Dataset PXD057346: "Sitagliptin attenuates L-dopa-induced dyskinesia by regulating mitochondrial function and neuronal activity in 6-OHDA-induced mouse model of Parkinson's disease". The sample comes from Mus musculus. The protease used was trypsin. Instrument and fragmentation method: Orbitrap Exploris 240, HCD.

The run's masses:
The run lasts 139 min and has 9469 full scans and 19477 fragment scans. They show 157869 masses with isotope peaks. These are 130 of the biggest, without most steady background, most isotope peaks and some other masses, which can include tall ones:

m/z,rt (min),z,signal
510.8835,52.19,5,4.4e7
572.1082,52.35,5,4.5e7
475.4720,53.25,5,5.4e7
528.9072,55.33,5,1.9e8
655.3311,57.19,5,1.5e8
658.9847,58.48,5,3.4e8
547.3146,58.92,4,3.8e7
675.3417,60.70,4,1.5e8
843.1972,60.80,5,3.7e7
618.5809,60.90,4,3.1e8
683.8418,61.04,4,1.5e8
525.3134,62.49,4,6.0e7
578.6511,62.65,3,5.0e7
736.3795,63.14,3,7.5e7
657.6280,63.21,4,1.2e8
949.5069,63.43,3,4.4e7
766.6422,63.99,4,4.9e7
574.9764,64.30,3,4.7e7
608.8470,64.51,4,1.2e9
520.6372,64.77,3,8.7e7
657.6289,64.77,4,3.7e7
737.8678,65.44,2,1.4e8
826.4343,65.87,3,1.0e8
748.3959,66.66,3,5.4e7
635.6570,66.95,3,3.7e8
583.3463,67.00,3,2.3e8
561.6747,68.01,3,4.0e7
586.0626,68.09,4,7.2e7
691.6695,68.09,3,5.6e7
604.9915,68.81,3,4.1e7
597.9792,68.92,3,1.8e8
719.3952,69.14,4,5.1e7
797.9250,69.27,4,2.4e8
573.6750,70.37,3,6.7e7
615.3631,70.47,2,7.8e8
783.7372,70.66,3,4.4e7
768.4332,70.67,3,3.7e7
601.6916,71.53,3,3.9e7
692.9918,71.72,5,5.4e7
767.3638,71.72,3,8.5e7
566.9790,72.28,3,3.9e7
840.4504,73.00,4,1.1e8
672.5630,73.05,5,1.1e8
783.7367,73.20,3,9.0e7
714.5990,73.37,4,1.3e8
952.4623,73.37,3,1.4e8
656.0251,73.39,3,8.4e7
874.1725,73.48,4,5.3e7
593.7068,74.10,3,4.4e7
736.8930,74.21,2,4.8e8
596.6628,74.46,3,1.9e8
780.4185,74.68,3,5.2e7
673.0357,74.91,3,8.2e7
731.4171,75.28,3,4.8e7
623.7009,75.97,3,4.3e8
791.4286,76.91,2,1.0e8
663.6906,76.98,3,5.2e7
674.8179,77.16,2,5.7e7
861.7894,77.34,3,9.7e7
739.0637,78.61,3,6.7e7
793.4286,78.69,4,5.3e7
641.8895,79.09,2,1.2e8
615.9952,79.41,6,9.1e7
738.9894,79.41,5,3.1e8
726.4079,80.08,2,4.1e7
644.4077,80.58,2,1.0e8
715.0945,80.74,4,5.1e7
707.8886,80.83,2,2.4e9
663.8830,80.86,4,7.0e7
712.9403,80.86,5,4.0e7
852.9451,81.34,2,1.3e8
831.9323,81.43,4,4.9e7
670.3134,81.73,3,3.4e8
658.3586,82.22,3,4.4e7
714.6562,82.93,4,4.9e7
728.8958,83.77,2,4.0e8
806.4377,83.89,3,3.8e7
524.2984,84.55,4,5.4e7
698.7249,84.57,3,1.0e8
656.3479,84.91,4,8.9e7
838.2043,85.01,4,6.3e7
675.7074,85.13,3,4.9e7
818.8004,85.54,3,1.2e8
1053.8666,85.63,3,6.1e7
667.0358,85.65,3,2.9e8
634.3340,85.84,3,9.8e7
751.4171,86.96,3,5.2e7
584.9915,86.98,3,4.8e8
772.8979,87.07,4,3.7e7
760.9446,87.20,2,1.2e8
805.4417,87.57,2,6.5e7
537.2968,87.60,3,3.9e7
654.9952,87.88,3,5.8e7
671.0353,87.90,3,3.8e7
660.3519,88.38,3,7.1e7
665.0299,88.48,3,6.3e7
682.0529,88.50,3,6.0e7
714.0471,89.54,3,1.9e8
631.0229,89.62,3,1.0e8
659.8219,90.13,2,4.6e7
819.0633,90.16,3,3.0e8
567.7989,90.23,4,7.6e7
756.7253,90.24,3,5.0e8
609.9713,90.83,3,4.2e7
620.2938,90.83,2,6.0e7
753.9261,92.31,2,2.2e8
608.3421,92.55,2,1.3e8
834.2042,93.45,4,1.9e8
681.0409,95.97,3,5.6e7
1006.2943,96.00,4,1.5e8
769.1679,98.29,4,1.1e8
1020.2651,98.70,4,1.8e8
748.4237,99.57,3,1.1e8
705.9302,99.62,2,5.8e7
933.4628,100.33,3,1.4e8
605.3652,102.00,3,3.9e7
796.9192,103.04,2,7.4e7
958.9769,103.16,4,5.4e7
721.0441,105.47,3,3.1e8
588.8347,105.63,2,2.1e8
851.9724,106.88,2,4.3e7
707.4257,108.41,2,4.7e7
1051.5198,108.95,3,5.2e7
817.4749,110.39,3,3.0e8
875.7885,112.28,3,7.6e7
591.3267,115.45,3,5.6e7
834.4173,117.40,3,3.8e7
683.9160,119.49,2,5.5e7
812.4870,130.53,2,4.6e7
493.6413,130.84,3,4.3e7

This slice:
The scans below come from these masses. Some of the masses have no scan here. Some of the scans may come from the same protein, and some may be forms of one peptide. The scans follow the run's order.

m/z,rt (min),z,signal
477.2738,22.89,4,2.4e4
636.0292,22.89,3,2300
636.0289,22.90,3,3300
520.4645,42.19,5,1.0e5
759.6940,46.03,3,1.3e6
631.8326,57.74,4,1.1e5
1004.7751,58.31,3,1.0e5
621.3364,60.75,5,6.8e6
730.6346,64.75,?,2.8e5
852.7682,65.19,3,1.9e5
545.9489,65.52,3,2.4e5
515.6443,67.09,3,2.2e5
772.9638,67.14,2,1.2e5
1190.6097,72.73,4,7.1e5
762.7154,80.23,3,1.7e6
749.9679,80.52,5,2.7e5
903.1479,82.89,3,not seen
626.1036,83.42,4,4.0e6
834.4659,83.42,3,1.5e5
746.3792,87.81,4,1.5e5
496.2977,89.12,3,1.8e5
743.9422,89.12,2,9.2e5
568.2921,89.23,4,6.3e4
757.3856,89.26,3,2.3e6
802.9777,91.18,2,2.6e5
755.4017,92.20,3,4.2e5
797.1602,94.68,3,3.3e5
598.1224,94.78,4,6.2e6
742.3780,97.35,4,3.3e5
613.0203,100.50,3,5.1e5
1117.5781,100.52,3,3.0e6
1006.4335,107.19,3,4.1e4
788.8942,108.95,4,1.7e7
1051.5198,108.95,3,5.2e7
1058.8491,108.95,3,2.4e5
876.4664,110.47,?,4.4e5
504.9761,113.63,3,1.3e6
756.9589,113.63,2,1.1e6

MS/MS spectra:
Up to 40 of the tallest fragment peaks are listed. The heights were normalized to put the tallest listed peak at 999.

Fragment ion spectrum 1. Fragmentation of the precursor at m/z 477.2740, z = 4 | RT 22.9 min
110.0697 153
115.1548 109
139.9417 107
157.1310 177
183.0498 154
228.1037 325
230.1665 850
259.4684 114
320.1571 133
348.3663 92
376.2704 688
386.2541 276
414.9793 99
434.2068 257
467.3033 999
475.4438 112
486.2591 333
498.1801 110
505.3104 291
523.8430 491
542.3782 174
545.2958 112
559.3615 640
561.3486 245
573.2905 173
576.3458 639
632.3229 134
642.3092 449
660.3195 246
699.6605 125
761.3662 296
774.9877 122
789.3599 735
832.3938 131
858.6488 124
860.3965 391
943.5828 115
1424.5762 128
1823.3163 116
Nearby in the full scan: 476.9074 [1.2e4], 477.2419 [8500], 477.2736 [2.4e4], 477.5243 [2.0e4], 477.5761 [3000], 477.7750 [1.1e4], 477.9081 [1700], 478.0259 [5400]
Peptide call: VRTESSEALK[TMT6plex]AEK[TMT6plex]
Conf.: 99%
Marked peaks: cleaved tag = 230.17 | y1 = 376.27 | y4^2 = 467.30 | b4 = 486.26 | y2 = 505.31 | y5^2 = 523.84 | int ALK[TMT6plex] = 542.38 | a5 = 545.30 | y6^2 = 559.36 | b5 = 573.29 | y3 = 576.35 | a6 = 632.32 | b6-H2O = 642.31 | b6 = 660.32 | a7 = 761.37 | b7 = 789.36 | b8 = 860.40

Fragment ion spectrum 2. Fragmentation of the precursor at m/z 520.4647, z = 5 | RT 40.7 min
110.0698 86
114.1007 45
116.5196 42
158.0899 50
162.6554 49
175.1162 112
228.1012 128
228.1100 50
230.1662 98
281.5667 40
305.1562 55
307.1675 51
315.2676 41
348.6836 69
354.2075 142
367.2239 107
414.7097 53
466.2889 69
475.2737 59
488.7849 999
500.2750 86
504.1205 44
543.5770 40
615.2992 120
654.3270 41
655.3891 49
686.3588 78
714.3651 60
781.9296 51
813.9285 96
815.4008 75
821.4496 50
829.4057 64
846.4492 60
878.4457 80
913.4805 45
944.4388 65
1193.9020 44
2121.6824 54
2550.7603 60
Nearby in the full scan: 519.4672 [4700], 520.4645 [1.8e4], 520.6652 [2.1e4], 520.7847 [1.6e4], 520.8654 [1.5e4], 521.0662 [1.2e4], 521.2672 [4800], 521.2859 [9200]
Peptide call: unidentified

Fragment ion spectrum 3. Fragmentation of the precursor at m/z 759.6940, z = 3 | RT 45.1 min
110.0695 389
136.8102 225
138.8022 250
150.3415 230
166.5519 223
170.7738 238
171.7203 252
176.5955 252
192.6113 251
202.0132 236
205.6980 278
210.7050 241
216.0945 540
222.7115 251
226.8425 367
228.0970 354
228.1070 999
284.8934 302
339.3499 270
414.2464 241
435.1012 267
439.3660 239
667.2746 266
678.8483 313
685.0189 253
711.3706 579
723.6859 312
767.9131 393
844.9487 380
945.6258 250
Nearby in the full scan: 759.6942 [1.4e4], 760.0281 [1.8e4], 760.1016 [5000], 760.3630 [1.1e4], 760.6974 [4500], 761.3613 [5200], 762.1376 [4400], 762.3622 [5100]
Peptide call: unknown

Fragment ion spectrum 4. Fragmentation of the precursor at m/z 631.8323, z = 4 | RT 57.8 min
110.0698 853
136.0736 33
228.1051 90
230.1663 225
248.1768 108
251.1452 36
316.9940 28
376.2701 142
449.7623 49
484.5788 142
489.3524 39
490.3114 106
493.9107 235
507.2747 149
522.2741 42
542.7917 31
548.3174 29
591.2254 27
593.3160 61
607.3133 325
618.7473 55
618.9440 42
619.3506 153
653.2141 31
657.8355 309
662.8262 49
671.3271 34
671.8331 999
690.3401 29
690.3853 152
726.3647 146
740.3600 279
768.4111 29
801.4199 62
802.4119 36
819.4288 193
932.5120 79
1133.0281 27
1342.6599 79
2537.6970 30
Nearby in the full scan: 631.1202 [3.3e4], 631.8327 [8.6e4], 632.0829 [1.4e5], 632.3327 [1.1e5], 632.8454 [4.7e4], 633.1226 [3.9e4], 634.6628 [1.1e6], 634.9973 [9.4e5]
Peptide call: [TMT6plex]-LGLRNDN[Deamidated]AEEHLLEAENK[TMT6plex]
Conf.: 95%
Marked peaks: imm(H) = 110.07 | cleaved tag = 230.17 | int HL = 251.15 | y1 = 376.27 | b6^2 = 449.76 | y2 = 490.31 | b11^3 = 493.91 | b7^2 = 507.27 | b8^2 = 542.79 | b9^2 = 607.31 | y3 = 619.35 | b10-H2O^2 = 662.83 | y15^3 = 671.33 | b10^2 = 671.83 | y4 = 690.39 | b11^2 = 740.36 | y5-H2O = 801.42 | y5 = 819.43 | y6 = 932.51 | b10 = 1342.66

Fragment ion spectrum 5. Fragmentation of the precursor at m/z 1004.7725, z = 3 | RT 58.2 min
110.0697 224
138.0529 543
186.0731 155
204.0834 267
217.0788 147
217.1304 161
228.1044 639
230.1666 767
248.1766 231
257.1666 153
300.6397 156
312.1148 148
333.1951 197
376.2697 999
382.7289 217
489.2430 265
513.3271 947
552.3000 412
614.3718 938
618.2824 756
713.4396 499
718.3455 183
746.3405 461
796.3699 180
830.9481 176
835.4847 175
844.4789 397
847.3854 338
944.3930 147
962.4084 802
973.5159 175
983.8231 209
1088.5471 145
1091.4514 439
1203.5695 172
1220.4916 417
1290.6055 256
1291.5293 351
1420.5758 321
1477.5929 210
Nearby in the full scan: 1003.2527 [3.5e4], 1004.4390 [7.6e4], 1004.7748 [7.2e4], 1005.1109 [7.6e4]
Peptide call: [TMT6plex]-DGSEQTDEEAEGPFSDDEMVTHK[TMT6plex] via the M+1 peak
Conf.: 99%
Marked peaks: imm(H) = 110.07 | int SE = 217.08 | cleaved tag = 230.17 | y2^2 = 257.17 | y1 = 376.27 | b3 = 489.24 | y2 = 513.33 | y3 = 614.37 | b4 = 618.28 | y4 = 713.44 | a5 = 718.35 | b5 = 746.34 | y12^2 = 796.37 | y5 = 844.48 | b6 = 847.39 | b7-H2O = 944.39 | b7 = 962.41 | y6 = 973.52 | y7 = 1088.55 | b8 = 1091.45 | y8 = 1203.57 | b9 = 1220.49 | y9 = 1290.61 | b10 = 1291.53 | b11 = 1420.58 | b12 = 1477.59

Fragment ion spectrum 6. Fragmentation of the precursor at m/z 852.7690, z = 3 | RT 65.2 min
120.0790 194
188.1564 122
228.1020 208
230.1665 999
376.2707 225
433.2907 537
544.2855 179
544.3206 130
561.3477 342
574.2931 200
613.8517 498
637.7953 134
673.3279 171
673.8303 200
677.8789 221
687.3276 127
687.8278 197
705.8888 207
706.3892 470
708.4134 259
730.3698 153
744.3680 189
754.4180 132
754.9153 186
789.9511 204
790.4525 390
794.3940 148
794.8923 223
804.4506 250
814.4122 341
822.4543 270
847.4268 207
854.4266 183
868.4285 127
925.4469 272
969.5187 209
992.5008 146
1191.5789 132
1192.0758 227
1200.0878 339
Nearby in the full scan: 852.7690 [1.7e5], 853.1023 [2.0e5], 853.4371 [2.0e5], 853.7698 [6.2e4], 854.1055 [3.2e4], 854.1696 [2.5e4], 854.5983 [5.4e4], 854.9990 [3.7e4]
Peptide call: [TMT6plex]-QSETRPGEC[Carbamidomethyl]VLTFNFQGK[TMT6plex]
Conf.: 99%
Marked peaks: imm(F) = 120.08 | cleaved tag = 230.17 | y1 = 376.27 | y2 = 433.29 | y3-NH3 = 544.32 | y3 = 561.35 | b3 = 574.29 | b9^2 = 637.80 | b10^2 = 687.33 | b10^2+i = 687.83 | y4 = 708.41 | b12^2 = 794.39 | b12^2+i = 794.89 | b5-NH3 = 814.41 | y5 = 822.45 | y13-H2O^2 = 854.43 | y6 = 969.52

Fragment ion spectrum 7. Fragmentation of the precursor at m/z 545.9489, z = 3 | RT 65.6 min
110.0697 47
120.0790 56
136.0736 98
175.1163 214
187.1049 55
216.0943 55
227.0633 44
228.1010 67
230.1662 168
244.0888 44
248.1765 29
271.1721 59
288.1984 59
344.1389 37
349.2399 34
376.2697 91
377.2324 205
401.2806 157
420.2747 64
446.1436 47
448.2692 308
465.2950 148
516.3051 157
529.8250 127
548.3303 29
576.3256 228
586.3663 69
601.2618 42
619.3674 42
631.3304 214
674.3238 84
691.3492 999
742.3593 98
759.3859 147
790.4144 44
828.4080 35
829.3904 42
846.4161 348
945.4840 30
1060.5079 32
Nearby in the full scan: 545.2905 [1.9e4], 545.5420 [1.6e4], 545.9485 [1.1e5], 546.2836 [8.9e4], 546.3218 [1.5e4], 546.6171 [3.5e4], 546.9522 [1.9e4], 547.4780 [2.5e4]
Peptide call: [TMT6plex]-FAQDVSQDDLIR
Conf.: 99%
Marked peaks: imm(F) = 120.08 | y1 = 175.12 | int VS = 187.10 | int SQ = 216.09 | cleaved tag = 230.17 | int QD = 244.09 | y2-NH3 = 271.17 | y2 = 288.20 | int DDL = 344.14 | a1 = 349.24 | b1 = 377.23 | y3 = 401.28 | a2 = 420.27 | int SQDD = 446.14 | b2 = 448.27 | y4 = 516.31 | a3 = 548.33 | b3 = 576.33 | y5 = 631.33 | b4-NH3 = 674.32 | b4 = 691.35 | y6-NH3 = 742.36 | y6 = 759.39 | b5 = 790.41 | y7-H2O = 828.41 | y7-NH3 = 829.39 | y7 = 846.42 | y8 = 945.48 | y9 = 1060.51

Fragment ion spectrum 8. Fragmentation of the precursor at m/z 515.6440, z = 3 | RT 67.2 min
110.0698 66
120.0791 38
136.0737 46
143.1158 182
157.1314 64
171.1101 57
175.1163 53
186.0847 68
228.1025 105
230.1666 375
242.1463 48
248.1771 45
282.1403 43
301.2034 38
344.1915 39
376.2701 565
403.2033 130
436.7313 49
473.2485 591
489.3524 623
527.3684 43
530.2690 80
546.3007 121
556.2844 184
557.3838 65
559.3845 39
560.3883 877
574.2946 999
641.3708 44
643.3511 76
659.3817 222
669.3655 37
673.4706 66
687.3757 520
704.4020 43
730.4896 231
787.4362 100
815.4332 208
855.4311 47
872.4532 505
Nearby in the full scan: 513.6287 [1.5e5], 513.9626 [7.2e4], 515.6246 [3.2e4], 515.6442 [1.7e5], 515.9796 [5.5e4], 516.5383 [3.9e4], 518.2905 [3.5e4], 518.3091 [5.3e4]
Peptide call: [TMT6plex]-AGDTLQGIALK[TMT6plex]
Conf.: 99%
Marked peaks: int GI-CO = 143.12 | int GI = 171.11 | int QG = 186.08 | cleaved tag = 230.17 | int LQ = 242.15 | b1 = 301.20 | y1 = 376.27 | b3 = 473.25 | y2 = 489.35 | a4 = 546.30 | b4-H2O = 556.28 | y3 = 560.39 | b4 = 574.29 | a5 = 659.38 | b5-H2O = 669.37 | y4 = 673.47 | b5 = 687.38 | y5 = 730.49 | a6 = 787.44 | b6 = 815.43 | b7-NH3 = 855.43 | b7 = 872.45

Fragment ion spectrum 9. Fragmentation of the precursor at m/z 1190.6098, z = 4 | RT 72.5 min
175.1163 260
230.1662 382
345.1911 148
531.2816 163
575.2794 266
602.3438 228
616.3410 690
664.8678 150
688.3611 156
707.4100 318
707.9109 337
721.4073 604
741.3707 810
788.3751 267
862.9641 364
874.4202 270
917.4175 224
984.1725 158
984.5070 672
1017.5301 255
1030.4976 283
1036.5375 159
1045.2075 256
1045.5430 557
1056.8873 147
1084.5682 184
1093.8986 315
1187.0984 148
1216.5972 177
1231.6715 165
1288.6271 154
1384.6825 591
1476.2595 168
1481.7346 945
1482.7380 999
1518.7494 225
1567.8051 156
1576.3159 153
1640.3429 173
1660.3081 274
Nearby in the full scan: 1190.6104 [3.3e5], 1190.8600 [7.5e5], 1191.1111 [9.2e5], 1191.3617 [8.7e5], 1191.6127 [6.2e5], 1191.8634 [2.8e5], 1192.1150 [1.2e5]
Peptide call: [TMT6plex]-DTELGEK[TMT6plex]PLPADASEQGRPSTAIQVTQPPASVLEQEQVER
Conf.: 90%
Marked peaks: y1 = 175.12 | cleaved tag = 230.17 | b1 = 345.19 | y4 = 531.28 | b3 = 575.28 | b7^2 = 616.34 | b8^2 = 664.87 | b4 = 688.36 | b9^2 = 721.41 | y13^2 = 741.37 | y6 = 788.38 | b12^2 = 862.96 | b6 = 874.42 | y7 = 917.42 | b24^3 = 984.17 | y8 = 1030.50 | y10 = 1216.60 | b7 = 1231.67 | y12 = 1384.68 | y13 = 1481.73 | y27^2 = 1482.74

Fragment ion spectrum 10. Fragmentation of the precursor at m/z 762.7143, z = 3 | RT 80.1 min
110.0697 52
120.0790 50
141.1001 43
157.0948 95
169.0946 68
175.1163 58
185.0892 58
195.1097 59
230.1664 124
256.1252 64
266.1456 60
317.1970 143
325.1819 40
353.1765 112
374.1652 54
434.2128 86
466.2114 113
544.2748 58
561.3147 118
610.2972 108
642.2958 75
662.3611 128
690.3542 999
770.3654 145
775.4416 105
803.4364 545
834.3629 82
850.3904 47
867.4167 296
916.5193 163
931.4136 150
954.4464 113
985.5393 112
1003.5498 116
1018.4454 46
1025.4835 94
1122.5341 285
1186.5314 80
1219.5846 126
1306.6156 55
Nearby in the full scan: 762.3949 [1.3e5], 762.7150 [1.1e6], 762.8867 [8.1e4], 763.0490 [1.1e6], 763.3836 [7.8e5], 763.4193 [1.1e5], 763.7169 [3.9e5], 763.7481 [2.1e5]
Peptide call: [TMT6plex]-SPFEIISPPASPPEM[Oxidation]TGQR
Conf.: 99%
Marked peaks: imm(F) = 120.08 | int PA-CO = 141.10 | int SP-CO = 157.09 | int PA = 169.09 | y1 = 175.12 | int SP = 185.09 | int PP = 195.11 | cleaved tag = 230.17 | int PAS = 256.13 | int PPA = 266.15 | b1 = 317.20 | int SPPA = 353.18 | int PFE = 374.17 | y8-CH4SO^2 = 434.21 | y8^2 = 466.21 | y5-CH4SO = 544.27 | b3 = 561.31 | y12-CH4SO^2 = 610.30 | y12^2 = 642.30 | a4 = 662.36 | b4 = 690.35 | y7-CH4SO = 770.37 | a5 = 775.44 | b5 = 803.44 | y7 = 834.36 | y8-CH4SO = 867.42 | b6 = 916.52 | y8 = 931.41 | y9-CH4SO = 954.45 | b7-H2O = 985.54 | b7 = 1003.55 | y9 = 1018.45 | y10-CH4SO = 1025.48 | y11-CH4SO = 1122.53 | y11 = 1186.53 | y12-CH4SO = 1219.58 | y13-CH4SO = 1306.62

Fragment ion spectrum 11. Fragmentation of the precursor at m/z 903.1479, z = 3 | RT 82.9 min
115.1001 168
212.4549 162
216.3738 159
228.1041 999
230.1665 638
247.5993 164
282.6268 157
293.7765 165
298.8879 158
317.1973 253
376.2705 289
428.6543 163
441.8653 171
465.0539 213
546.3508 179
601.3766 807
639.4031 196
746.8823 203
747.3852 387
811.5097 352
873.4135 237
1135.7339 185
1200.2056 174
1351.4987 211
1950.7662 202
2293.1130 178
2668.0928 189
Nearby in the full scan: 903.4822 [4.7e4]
Peptide call: [TMT6plex]-SPWASDFK[TMT6plex]DFQEPLPQK[TMT6plex]
Conf.: 90%
Marked peaks: cleaved tag = 230.17 | b1 = 317.20 | y1 = 376.27 | y3 = 601.38 | b9^2 = 746.88 | y5 = 811.51 | b6 = 873.41

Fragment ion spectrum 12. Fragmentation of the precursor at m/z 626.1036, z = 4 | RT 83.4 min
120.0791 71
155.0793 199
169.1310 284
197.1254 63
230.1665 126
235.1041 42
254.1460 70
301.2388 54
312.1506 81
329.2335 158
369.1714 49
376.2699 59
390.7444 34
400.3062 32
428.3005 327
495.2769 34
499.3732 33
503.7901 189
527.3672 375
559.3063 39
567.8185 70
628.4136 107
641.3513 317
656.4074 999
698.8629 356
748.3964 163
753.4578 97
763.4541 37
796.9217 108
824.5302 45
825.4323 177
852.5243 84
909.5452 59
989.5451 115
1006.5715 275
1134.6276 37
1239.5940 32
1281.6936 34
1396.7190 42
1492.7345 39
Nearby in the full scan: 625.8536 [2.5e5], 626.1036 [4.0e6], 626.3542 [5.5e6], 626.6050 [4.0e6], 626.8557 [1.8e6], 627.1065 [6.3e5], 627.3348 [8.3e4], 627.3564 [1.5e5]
Peptide call: [TMT6plex]-VVVEPVGPVDFQPETFRK[TMT6plex]
Conf.: 99%
Marked peaks: imm(F) = 120.08 | int GP = 155.08 | int PV-CO = 169.13 | int PV = 197.13 | cleaved tag = 230.17 | int PVG = 254.15 | a1 = 301.24 | int PVD = 312.15 | b1 = 329.23 | int GPVD = 369.17 | y1 = 376.27 | y4^2 = 390.74 | a2 = 400.31 | b2 = 428.30 | y6-NH3^2 = 495.28 | a3 = 499.37 | y6^2 = 503.79 | b3 = 527.37 | y7-NH3^2 = 559.31 | y7^2 = 567.82 | a4 = 628.41 | y8^2 = 641.35 | b4 = 656.41 | y9^2 = 698.86 | y10^2 = 748.40 | b5 = 753.46 | y4-NH3 = 763.45 | y11^2 = 796.92 | a6 = 824.53 | y12^2 = 825.43 | b6 = 852.52 | b7 = 909.55 | y6-NH3 = 989.55 | y6 = 1006.57 | y7 = 1134.63 | y8 = 1281.69 | y9 = 1396.72

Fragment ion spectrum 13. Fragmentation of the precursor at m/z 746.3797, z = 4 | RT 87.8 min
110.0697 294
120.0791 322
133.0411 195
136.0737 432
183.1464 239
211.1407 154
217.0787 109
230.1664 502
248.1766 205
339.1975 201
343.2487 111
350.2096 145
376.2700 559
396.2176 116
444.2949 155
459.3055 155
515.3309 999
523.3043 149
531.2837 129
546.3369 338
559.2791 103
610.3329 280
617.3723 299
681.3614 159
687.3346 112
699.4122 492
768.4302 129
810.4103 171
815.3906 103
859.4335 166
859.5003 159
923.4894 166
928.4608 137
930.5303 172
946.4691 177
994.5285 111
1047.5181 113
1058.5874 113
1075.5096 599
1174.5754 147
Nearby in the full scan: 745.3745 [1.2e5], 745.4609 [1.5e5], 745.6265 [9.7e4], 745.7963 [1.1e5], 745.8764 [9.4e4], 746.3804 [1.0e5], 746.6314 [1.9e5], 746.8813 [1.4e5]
Peptide call: [TMT6plex]-LTAPSC[Carbamidomethyl]SEVPLQGYQQALEASM[Oxidation]K[TMT6plex]
Conf.: 99%
Marked peaks: imm(C(cam)) = 133.04 | imm(Y) = 136.07 | int PL-CO = 183.15 | int PL = 211.14 | int SE = 217.08 | cleaved tag = 230.17 | int PLQ = 339.20 | b1 = 343.25 | y1 = 376.27 | int PLQG = 396.22 | b2 = 444.29 | y2-CH4SO = 459.31 | b3 = 515.33 | y2 = 523.30 | y3-CH4SO = 546.34 | int PLQGY = 559.28 | y3 = 610.33 | y4-CH4SO = 617.37 | int PLQGYQ = 687.33 | b5 = 699.41 | y5 = 810.41 | b6 = 859.43 | y6-CH4SO = 859.50 | y6 = 923.49 | b7-H2O = 928.46 | y7-CH4SO = 930.53 | b7 = 946.47 | y7 = 994.53 | a8 = 1047.52 | y8-CH4SO = 1058.59 | b8 = 1075.51 | b9 = 1174.58

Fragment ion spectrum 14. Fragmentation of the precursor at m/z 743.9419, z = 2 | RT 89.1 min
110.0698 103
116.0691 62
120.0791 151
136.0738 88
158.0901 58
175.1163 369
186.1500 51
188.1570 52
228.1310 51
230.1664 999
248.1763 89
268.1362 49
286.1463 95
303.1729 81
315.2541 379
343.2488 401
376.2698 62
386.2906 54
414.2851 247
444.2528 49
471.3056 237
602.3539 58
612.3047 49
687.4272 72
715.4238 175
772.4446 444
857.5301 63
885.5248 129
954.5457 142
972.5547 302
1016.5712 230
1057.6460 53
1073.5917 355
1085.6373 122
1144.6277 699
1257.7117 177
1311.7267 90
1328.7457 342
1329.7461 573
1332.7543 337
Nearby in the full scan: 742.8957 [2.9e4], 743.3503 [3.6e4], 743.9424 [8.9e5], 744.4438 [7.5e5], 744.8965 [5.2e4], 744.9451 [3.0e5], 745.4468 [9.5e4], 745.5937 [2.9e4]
Peptide call: [TMT6plex]-IAGPFGLSLVQR
Conf.: 99%
Marked peaks: imm(F) = 120.08 | y1-NH3 = 158.09 | y1 = 175.12 | int VQ = 228.13 | cleaved tag = 230.17 | y2-NH3 = 286.15 | y2 = 303.17 | a1 = 315.25 | b1 = 343.25 | a2 = 386.29 | b2 = 414.29 | b3 = 471.31 | y5 = 602.35 | a5 = 687.43 | b5 = 715.42 | b6 = 772.44 | a7 = 857.53 | b7 = 885.52 | b8-H2O = 954.55 | b8 = 972.55 | y9 = 1016.57 | a9 = 1057.65 | y10 = 1073.59 | b9 = 1085.64 | y11 = 1144.63

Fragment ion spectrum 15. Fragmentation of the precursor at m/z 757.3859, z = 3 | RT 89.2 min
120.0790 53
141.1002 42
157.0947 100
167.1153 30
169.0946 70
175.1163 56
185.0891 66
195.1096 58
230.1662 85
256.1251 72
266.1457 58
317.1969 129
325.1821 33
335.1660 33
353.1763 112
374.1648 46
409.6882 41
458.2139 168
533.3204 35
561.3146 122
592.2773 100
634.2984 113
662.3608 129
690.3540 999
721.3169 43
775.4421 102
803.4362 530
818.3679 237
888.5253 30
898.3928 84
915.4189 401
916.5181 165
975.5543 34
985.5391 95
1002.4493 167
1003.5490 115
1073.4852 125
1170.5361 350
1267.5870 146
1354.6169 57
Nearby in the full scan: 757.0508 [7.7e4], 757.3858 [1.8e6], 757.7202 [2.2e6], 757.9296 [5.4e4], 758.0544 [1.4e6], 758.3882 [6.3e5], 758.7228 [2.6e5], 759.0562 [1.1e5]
Relative to scan 10, this peptide measures about 15.99 Da lighter. Recurring here: that scan's b1, b3, b4, b5, b6, b7 and y1. Moved by the same mass, divided by the ion's charge: that scan's y7 to 818.37, y8 to 915.42, y8^2 to 458.21, y9 to 1002.45, y11 to 1170.54.
Peptide call: [TMT6plex]-SPFEIISPPASPPEMTGQR
Conf.: 99%
Marked peaks: imm(F) = 120.08 | int PA-CO = 141.10 | int SP-CO = 157.09 | int PP-CO = 167.12 | int PA = 169.09 | y1 = 175.12 | int SP = 185.09 | int PP = 195.11 | cleaved tag = 230.17 | int PAS = 256.13 | int PPA = 266.15 | b1 = 317.20 | int SPPA = 353.18 | int PFE = 374.16 | y7^2 = 409.69 | y8^2 = 458.21 | a3 = 533.32 | b3 = 561.31 | y5 = 592.28 | y12^2 = 634.30 | a4 = 662.36 | b4 = 690.35 | y6 = 721.32 | a5 = 775.44 | b5 = 803.44 | y7 = 818.37 | a6 = 888.53 | y8-NH3 = 898.39 | y8 = 915.42 | b6 = 916.52 | a7 = 975.55 | b7-H2O = 985.54 | y9 = 1002.45 | b7 = 1003.55 | y10 = 1073.49 | y11 = 1170.54 | y12 = 1267.59 | y13 = 1354.62

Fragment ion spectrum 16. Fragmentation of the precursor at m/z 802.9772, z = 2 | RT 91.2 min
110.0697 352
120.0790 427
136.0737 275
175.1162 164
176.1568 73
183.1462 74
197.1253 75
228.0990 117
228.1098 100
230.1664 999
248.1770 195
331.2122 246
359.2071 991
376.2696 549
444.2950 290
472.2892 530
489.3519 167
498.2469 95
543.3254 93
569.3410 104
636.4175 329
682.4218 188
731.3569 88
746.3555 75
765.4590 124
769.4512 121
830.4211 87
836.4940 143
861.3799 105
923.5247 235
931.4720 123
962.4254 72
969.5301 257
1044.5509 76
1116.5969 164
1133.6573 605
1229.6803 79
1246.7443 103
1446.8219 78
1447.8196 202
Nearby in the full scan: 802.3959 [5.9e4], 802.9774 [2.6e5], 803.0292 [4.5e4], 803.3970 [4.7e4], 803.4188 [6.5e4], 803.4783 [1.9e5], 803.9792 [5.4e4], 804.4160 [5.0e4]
Peptide call: [TMT6plex]-ELPLSAEFLK[TMT6plex]
Conf.: 99%
Marked peaks: imm(F) = 120.08 | cleaved tag = 230.17 | a1 = 331.21 | b1 = 359.21 | y1 = 376.27 | a2 = 444.30 | b2 = 472.29 | y2 = 489.35 | int PLSAE = 498.25 | b3 = 569.34 | y3 = 636.42 | b4 = 682.42 | y4 = 765.46 | b5 = 769.45 | y5 = 836.49 | y6 = 923.52 | b7 = 969.53 | b8 = 1116.60 | y8 = 1133.66 | b9 = 1229.68 | y9 = 1246.74

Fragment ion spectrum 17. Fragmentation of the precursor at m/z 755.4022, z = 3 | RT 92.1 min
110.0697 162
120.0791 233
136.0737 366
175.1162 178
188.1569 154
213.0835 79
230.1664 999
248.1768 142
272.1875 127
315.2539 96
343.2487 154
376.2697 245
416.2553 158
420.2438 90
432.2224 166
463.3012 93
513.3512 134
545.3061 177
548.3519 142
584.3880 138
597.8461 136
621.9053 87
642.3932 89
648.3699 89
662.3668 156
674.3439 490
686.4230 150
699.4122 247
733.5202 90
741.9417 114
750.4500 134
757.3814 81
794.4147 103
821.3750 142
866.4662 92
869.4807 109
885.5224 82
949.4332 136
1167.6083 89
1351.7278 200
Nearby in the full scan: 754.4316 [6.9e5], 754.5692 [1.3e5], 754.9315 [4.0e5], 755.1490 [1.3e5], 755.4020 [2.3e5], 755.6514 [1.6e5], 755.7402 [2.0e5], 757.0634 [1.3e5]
Peptide call: [TMT6plex]-IPRNELLEEFMDTAK[TMT6plex]
Conf.: 90%
Marked peaks: imm(F) = 120.08 | cleaved tag = 230.17 | a1 = 315.25 | b1 = 343.25 | y1 = 376.27 | b5^2 = 420.24 | y3 = 548.35 | b8^2 = 597.85 | b9^2 = 662.37 | y5 = 794.41

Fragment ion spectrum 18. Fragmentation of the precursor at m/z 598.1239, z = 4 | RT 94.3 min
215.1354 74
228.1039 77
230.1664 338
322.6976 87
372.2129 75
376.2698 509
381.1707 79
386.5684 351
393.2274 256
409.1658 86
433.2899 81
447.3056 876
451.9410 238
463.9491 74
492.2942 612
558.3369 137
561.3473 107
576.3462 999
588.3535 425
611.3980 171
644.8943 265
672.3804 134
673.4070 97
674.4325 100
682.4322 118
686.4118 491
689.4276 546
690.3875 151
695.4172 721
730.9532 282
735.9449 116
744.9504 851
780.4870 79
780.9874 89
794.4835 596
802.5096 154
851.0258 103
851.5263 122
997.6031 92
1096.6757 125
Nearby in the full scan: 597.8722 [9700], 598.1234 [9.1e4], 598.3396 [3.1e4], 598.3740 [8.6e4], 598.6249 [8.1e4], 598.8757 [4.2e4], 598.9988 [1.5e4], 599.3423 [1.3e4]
Peptide call: [TMT6plex]-YVPTAGK[TMT6plex]LTVVILEAK[TMT6plex]
Conf.: 99%
Marked peaks: int LT = 215.14 | cleaved tag = 230.17 | y1 = 376.27 | b1 = 393.23 | y2 = 447.31 | b2 = 492.29 | y3-H2O = 558.34 | a3 = 561.35 | y3 = 576.35 | b7^2 = 588.35 | b8^2 = 644.89 | b4-H2O = 672.38 | b9-H2O^2 = 686.41 | y4 = 689.43 | b4 = 690.39 | b9^2 = 695.42 | b10-H2O^2 = 735.94 | b10^2 = 744.95 | b11^2 = 794.48 | y5 = 802.51 | b12^2 = 851.03 | b12^2+i = 851.53

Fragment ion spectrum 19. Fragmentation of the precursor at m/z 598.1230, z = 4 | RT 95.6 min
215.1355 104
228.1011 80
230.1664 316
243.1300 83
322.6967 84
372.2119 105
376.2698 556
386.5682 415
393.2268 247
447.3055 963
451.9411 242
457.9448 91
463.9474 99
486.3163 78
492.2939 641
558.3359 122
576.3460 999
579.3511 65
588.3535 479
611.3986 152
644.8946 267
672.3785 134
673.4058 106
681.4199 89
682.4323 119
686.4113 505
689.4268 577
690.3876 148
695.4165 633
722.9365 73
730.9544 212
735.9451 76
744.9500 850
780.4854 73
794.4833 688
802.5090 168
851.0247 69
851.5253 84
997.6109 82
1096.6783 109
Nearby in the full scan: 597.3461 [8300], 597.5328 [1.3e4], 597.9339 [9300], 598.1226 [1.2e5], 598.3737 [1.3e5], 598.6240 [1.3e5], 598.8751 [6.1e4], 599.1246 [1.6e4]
The same precursor as scan 18. The peaks in common include that scan's b10^2, b11^2, b12^2, y1, y2, y3, y4 and y5.
Peptide call: [TMT6plex]-YVPTAGK[TMT6plex]LTVVILEAK[TMT6plex]
Conf.: 99%
Marked peaks: int LT = 215.14 | cleaved tag = 230.17 | int LE = 243.13 | y1 = 376.27 | b1 = 393.23 | y2 = 447.31 | int AGK[TMT6plex] = 486.32 | b2 = 492.29 | y3-H2O = 558.34 | y3 = 576.35 | b7-H2O^2 = 579.35 | b7^2 = 588.35 | b8^2 = 644.89 | b4-H2O = 672.38 | b9-H2O^2 = 686.41 | y4 = 689.43 | b4 = 690.39 | b9^2 = 695.42 | b10-H2O^2 = 735.95 | b10^2 = 744.95 | b11^2 = 794.48 | y5 = 802.51 | b12^2 = 851.02 | b12^2+i = 851.53

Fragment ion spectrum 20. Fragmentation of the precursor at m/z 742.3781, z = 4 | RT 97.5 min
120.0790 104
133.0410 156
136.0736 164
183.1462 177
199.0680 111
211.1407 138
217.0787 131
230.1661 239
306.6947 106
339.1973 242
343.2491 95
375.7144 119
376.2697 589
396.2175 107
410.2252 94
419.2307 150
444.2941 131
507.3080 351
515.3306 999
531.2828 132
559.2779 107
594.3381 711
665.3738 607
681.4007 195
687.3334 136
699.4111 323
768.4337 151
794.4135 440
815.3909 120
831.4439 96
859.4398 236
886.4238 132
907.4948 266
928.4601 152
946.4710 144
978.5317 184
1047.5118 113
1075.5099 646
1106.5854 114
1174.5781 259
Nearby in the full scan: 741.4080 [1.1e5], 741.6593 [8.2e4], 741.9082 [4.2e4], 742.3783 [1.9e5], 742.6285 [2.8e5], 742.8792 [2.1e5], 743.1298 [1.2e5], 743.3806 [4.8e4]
Compared with scan 13, this peptide measures about 16.01 Da lighter. Recurring here: scan 13's b2, b3, b5, b6, b7, b8, b9 and y1. Shifted by that mass: scan 13's y2 to 507.31, y3 to 594.34, y5 to 794.41, y6 to 907.49, y7 to 978.53.
Peptide call: [TMT6plex]-LTAPSC[Carbamidomethyl]SEVPLQGYQQALEASMK[TMT6plex]
Conf.: 99%
Marked peaks: imm(C(cam)) = 133.04 | imm(Y) = 136.07 | int PL-CO = 183.15 | int SE-H2O = 199.07 | int PL = 211.14 | int SE = 217.08 | cleaved tag = 230.17 | int PLQ = 339.20 | b1 = 343.25 | y1 = 376.27 | int PLQG = 396.22 | b2 = 444.29 | y2 = 507.31 | b3 = 515.33 | int PLQGY = 559.28 | y3 = 594.34 | y4 = 665.37 | b5-H2O = 681.40 | int PLQGYQ = 687.33 | b5 = 699.41 | y5 = 794.41 | a6 = 831.44 | b6 = 859.44 | y6 = 907.49 | b7-H2O = 928.46 | b7 = 946.47 | y7 = 978.53 | a8 = 1047.51 | b8 = 1075.51 | y8 = 1106.59 | b9 = 1174.58

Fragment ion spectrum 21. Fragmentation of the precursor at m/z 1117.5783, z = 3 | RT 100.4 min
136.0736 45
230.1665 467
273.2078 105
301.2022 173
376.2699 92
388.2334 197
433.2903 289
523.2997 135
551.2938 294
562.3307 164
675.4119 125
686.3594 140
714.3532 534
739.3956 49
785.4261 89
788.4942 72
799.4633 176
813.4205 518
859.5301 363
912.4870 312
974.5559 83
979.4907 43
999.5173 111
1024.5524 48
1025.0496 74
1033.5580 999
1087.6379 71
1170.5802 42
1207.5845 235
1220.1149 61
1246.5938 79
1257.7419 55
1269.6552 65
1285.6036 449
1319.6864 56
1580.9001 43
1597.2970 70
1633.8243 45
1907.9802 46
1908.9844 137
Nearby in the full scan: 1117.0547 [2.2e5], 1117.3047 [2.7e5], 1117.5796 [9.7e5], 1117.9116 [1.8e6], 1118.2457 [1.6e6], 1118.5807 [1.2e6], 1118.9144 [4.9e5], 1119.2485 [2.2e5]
Peptide call: [TMT6plex]-ASYYVVSGNDPANGEPSRAVLDALLEGK[TMT6plex]
Conf.: 99%
Marked peaks: imm(Y) = 136.07 | cleaved tag = 230.17 | a1 = 273.21 | b1 = 301.20 | y1 = 376.27 | b2 = 388.23 | y2 = 433.29 | a3 = 523.30 | b3 = 551.29 | y3 = 562.33 | y4 = 675.41 | a4 = 686.36 | b4 = 714.35 | a5 = 785.43 | y5 = 788.49 | y13^2 = 799.46 | b5 = 813.42 | y6 = 859.53 | b6 = 912.49 | y7 = 974.56 | b7 = 999.52 | y18-H2O^2 = 1024.55 | y18-NH3^2 = 1025.05 | y18^2 = 1033.56 | y8 = 1087.64 | b9 = 1170.58 | y22^2 = 1220.11 | b22^2 = 1246.59 | y10 = 1257.74 | y23^2 = 1269.66 | b10 = 1285.60 | y13-NH3 = 1580.90

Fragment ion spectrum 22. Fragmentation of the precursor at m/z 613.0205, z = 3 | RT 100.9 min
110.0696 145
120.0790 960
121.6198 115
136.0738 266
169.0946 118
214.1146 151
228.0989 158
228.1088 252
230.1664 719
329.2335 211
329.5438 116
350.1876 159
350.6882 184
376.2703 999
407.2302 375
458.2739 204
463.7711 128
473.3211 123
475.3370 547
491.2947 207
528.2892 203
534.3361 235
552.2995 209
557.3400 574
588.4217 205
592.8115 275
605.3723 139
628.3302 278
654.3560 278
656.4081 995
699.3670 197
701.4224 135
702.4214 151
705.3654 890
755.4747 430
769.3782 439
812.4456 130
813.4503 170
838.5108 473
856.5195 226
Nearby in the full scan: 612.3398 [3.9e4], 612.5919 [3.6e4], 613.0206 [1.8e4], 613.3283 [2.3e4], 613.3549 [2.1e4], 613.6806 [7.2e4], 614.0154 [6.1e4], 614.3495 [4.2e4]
Peptide call: [TMT6plex]-VQ[Deamidated]VVVTVLDYDK[TMT6plex]
Conf.: 99%
Marked peaks: imm(Y) = 136.07 | cleaved tag = 230.17 | b1 = 329.23 | y1 = 376.27 | b2 = 458.27 | y2 = 491.29 | b3 = 557.34 | y3 = 654.36 | b4 = 656.41 | b5 = 755.47 | y4 = 769.38 | b6-H2O = 838.51 | b6 = 856.52

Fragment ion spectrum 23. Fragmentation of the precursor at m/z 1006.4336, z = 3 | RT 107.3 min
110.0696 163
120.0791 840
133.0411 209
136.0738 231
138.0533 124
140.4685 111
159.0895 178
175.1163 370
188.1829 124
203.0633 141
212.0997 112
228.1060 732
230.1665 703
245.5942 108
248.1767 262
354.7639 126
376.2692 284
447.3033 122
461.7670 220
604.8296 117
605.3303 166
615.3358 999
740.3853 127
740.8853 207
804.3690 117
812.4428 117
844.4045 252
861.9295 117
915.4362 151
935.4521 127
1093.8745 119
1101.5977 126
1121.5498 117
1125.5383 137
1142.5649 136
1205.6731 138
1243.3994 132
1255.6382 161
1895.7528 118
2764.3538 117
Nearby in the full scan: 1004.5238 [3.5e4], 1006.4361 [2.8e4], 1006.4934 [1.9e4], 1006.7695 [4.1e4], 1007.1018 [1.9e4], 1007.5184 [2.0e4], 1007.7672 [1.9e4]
Peptide call: no peptide assigned

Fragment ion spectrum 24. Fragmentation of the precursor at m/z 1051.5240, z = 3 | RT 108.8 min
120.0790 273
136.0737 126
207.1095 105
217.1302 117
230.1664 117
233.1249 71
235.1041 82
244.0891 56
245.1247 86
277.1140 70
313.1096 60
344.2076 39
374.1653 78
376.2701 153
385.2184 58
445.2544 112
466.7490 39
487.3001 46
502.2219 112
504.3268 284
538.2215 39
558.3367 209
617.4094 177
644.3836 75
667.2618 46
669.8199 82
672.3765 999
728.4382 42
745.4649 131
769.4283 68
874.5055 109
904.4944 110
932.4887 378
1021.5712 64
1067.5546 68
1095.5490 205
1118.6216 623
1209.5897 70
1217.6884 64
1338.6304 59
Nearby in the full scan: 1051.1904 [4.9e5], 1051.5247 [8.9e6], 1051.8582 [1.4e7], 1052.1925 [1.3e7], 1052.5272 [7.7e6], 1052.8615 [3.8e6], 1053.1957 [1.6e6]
Peptide call: [TMT6plex]-NTLNPYYNESFSFEVPFEQIQK[TMT6plex]
Conf.: 99%
Marked peaks: imm(F) = 120.08 | imm(Y) = 136.07 | int SF-CO = 207.11 | int PF-CO = 217.13 | cleaved tag = 230.17 | int SF = 235.10 | int NE = 244.09 | int PF = 245.12 | int FE = 277.11 | b1 = 344.21 | int PFE = 374.17 | y1 = 376.27 | b2 = 445.25 | y2-NH3 = 487.30 | int PFEQ = 502.22 | y2 = 504.33 | int NPYY = 538.22 | b3 = 558.34 | y3 = 617.41 | a4 = 644.38 | int PYYNE = 667.26 | b4 = 672.38 | y4-NH3 = 728.44 | y4 = 745.46 | b5 = 769.43 | y5 = 874.51 | a6 = 904.49 | b6 = 932.49 | y6 = 1021.57 | a7 = 1067.55 | b7 = 1095.55 | y7 = 1118.62 | b8 = 1209.59 | y8 = 1217.69 | b9 = 1338.63

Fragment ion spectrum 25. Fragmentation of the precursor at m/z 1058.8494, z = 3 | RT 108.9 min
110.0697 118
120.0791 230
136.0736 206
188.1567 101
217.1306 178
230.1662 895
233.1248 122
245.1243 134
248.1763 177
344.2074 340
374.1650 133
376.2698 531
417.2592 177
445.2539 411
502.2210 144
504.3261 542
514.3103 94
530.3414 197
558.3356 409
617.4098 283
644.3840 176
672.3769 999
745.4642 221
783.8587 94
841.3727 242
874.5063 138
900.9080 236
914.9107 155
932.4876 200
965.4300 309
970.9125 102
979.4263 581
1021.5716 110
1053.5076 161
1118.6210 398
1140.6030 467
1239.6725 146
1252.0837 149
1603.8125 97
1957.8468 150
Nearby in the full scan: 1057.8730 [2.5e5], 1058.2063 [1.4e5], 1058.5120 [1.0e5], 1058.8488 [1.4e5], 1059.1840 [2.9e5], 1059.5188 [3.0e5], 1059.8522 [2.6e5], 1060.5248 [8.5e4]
Compared with scan 24, the neutral mass is about 21.98 Da heavier. Recurring here: that scan's b6, y1, y2, y3, y4, y5, y6 and y7.
Peptide call: [TMT6plex]-NTLNPYYNESFSFEVPFEQIQK[TMT6plex] and a sodium ion in place of a proton (+21.982 Da), position not fixed by the fragments
Conf.: 90%
Marked peaks: imm(F) = 120.08 | imm(Y) = 136.07 | int PF-CO = 217.13 | cleaved tag = 230.17 | int PF = 245.12 | b1 = 344.21 | int PFE = 374.17 | y1 = 376.27 | a2 = 417.26 | b2 = 445.25 | int PFEQ = 502.22 | y2 = 504.33 | a3 = 530.34 | b3 = 558.34 | y3 = 617.41 | a4 = 644.38 | b4 = 672.38 | y4 = 745.46 | y5 = 874.51 | b6 = 932.49 | y6 = 1021.57 | y7 = 1118.62 | y18^2 = 1252.08 | b14 = 1957.85

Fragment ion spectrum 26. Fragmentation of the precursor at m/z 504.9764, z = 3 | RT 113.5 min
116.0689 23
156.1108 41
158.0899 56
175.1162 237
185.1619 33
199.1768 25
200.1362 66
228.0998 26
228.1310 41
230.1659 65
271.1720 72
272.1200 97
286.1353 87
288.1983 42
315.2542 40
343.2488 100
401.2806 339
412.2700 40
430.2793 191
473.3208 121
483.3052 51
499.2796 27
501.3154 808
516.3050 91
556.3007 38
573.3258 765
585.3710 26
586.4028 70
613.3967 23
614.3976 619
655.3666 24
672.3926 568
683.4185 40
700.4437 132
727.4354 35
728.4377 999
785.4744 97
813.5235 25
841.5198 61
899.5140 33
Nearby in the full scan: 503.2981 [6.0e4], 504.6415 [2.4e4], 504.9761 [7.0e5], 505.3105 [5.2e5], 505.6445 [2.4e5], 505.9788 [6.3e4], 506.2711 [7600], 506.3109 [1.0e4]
Peptide call: [TMT6plex]-ISALNIVGDLLR
Conf.: 99%
Marked peaks: y1-NH3 = 158.09 | y1 = 175.12 | int LN-CO = 200.14 | int LN = 228.13 | cleaved tag = 230.17 | y2-NH3 = 271.17 | int VGD = 272.12 | int GDL = 286.14 | y2 = 288.20 | a1 = 315.25 | b1 = 343.25 | y3 = 401.28 | b2-H2O = 412.27 | b2 = 430.28 | a3 = 473.32 | b3-H2O = 483.31 | y4-NH3 = 499.28 | b3 = 501.32 | y4 = 516.31 | y5-NH3 = 556.30 | y5 = 573.33 | a4 = 586.40 | b4 = 614.40 | y6-NH3 = 655.37 | y6 = 672.39 | a5 = 700.44 | b5 = 728.44 | y7 = 785.47 | a6 = 813.52 | b6 = 841.52 | y8 = 899.51

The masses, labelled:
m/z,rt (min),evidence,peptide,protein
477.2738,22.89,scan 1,VRTESSEALK[TMT6plex]AEK[TMT6plex],Map1a
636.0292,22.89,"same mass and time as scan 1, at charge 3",VRTESSEALK[TMT6plex]AEK[TMT6plex],Map1a
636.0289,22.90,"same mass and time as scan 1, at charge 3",VRTESSEALK[TMT6plex]AEK[TMT6plex],Map1a
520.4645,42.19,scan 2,unlabelled,-
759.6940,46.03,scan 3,unlabelled,-
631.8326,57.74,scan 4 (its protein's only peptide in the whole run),[TMT6plex]-LGLRNDN[Deamidated]AEEHLLEAENK[TMT6plex],Bcap29 (rests on one peptide)
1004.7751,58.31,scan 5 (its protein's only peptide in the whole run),[TMT6plex]-DGSEQTDEEAEGPFSDDEMVTHK[TMT6plex] via the M+1 peak,Reep3 (rests on one peptide)
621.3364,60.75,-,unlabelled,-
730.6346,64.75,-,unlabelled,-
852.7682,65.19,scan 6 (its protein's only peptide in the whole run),[TMT6plex]-QSETRPGEC[Carbamidomethyl]VLTFNFQGK[TMT6plex],Sh2b2 (rests on one peptide)
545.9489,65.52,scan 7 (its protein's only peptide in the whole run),[TMT6plex]-FAQDVSQDDLIR,Snf8 (rests on one peptide)
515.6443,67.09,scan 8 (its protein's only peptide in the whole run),[TMT6plex]-AGDTLQGIALK[TMT6plex],Lysmd2 (rests on one peptide)
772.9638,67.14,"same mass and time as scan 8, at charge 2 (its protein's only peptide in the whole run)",[TMT6plex]-AGDTLQGIALK[TMT6plex],Lysmd2 (rests on one peptide)
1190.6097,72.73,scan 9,[TMT6plex]-DTELGEK[TMT6plex]PLPADASEQGRPSTAIQVTQPPASVLEQEQVER,Map1a
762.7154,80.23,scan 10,[TMT6plex]-SPFEIISPPASPPEM[Oxidation]TGQR,Map1a
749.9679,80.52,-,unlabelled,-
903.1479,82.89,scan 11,[TMT6plex]-SPWASDFK[TMT6plex]DFQEPLPQK[TMT6plex],Map1a
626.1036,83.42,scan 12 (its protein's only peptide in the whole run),[TMT6plex]-VVVEPVGPVDFQPETFRK[TMT6plex],Mrpl37 (rests on one peptide)
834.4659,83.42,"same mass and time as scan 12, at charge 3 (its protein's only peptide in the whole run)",[TMT6plex]-VVVEPVGPVDFQPETFRK[TMT6plex],Mrpl37 (rests on one peptide)
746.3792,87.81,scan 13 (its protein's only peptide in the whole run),[TMT6plex]-LTAPSC[Carbamidomethyl]SEVPLQGYQQALEASM[Oxidation]K[TMT6plex],Mecr (rests on one peptide)
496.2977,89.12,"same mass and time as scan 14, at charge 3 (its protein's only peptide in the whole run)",[TMT6plex]-IAGPFGLSLVQR,Abhd5 (rests on one peptide)
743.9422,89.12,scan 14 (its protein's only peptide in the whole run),[TMT6plex]-IAGPFGLSLVQR,Abhd5 (rests on one peptide)
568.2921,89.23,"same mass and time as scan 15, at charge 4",[TMT6plex]-SPFEIISPPASPPEMTGQR,Map1a
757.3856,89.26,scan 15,[TMT6plex]-SPFEIISPPASPPEMTGQR,Map1a
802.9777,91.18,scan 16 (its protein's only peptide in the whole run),[TMT6plex]-ELPLSAEFLK[TMT6plex],Thada (rests on one peptide)
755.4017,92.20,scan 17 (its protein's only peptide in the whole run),[TMT6plex]-IPRNELLEEFMDTAK[TMT6plex],Ptcd3 (rests on one peptide)
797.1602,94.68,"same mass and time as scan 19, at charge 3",[TMT6plex]-YVPTAGK[TMT6plex]LTVVILEAK[TMT6plex],Syt1
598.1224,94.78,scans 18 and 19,[TMT6plex]-YVPTAGK[TMT6plex]LTVVILEAK[TMT6plex],Syt1
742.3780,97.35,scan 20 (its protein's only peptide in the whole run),[TMT6plex]-LTAPSC[Carbamidomethyl]SEVPLQGYQQALEASMK[TMT6plex],Mecr (rests on one peptide)
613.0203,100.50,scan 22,[TMT6plex]-VQ[Deamidated]VVVTVLDYDK[TMT6plex],Syt1 (or a close relative)
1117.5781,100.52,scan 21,[TMT6plex]-ASYYVVSGNDPANGEPSRAVLDALLEGK[TMT6plex],Map1a
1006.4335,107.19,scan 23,unlabelled,-
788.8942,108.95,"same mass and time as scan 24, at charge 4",[TMT6plex]-NTLNPYYNESFSFEVPFEQIQK[TMT6plex],Syt1
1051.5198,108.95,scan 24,[TMT6plex]-NTLNPYYNESFSFEVPFEQIQK[TMT6plex],Syt1
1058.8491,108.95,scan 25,[TMT6plex]-NTLNPYYNESFSFEVPFEQIQK[TMT6plex] + a sodium ion in place of a proton (+21.982 Da) (site open),Syt1
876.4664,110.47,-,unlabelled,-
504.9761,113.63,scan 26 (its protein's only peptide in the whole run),[TMT6plex]-ISALNIVGDLLR,Ndel1 (or a close relative) (rests on one peptide)
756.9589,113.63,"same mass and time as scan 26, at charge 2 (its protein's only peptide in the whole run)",[TMT6plex]-ISALNIVGDLLR,Ndel1 (or a close relative) (rests on one peptide)

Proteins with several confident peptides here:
- Scans 1, 9, 10, 11, 15 and 21: 5 peptides of Microtubule-associated protein 1A (Map1a, Q9QYR6). These scans cover residues 380-392, 551-590, 1720-1736, 1762-1780 and 2690-2717 of its 2776 residues.
- Scans 18, 19, 22, 24 and 25: 3 peptides of Synaptotagmin-1 (Syt1, P46096). These scans cover residues 282-297 and 333-366 of its 421 residues. 1 of the peptides could also come from a close relative.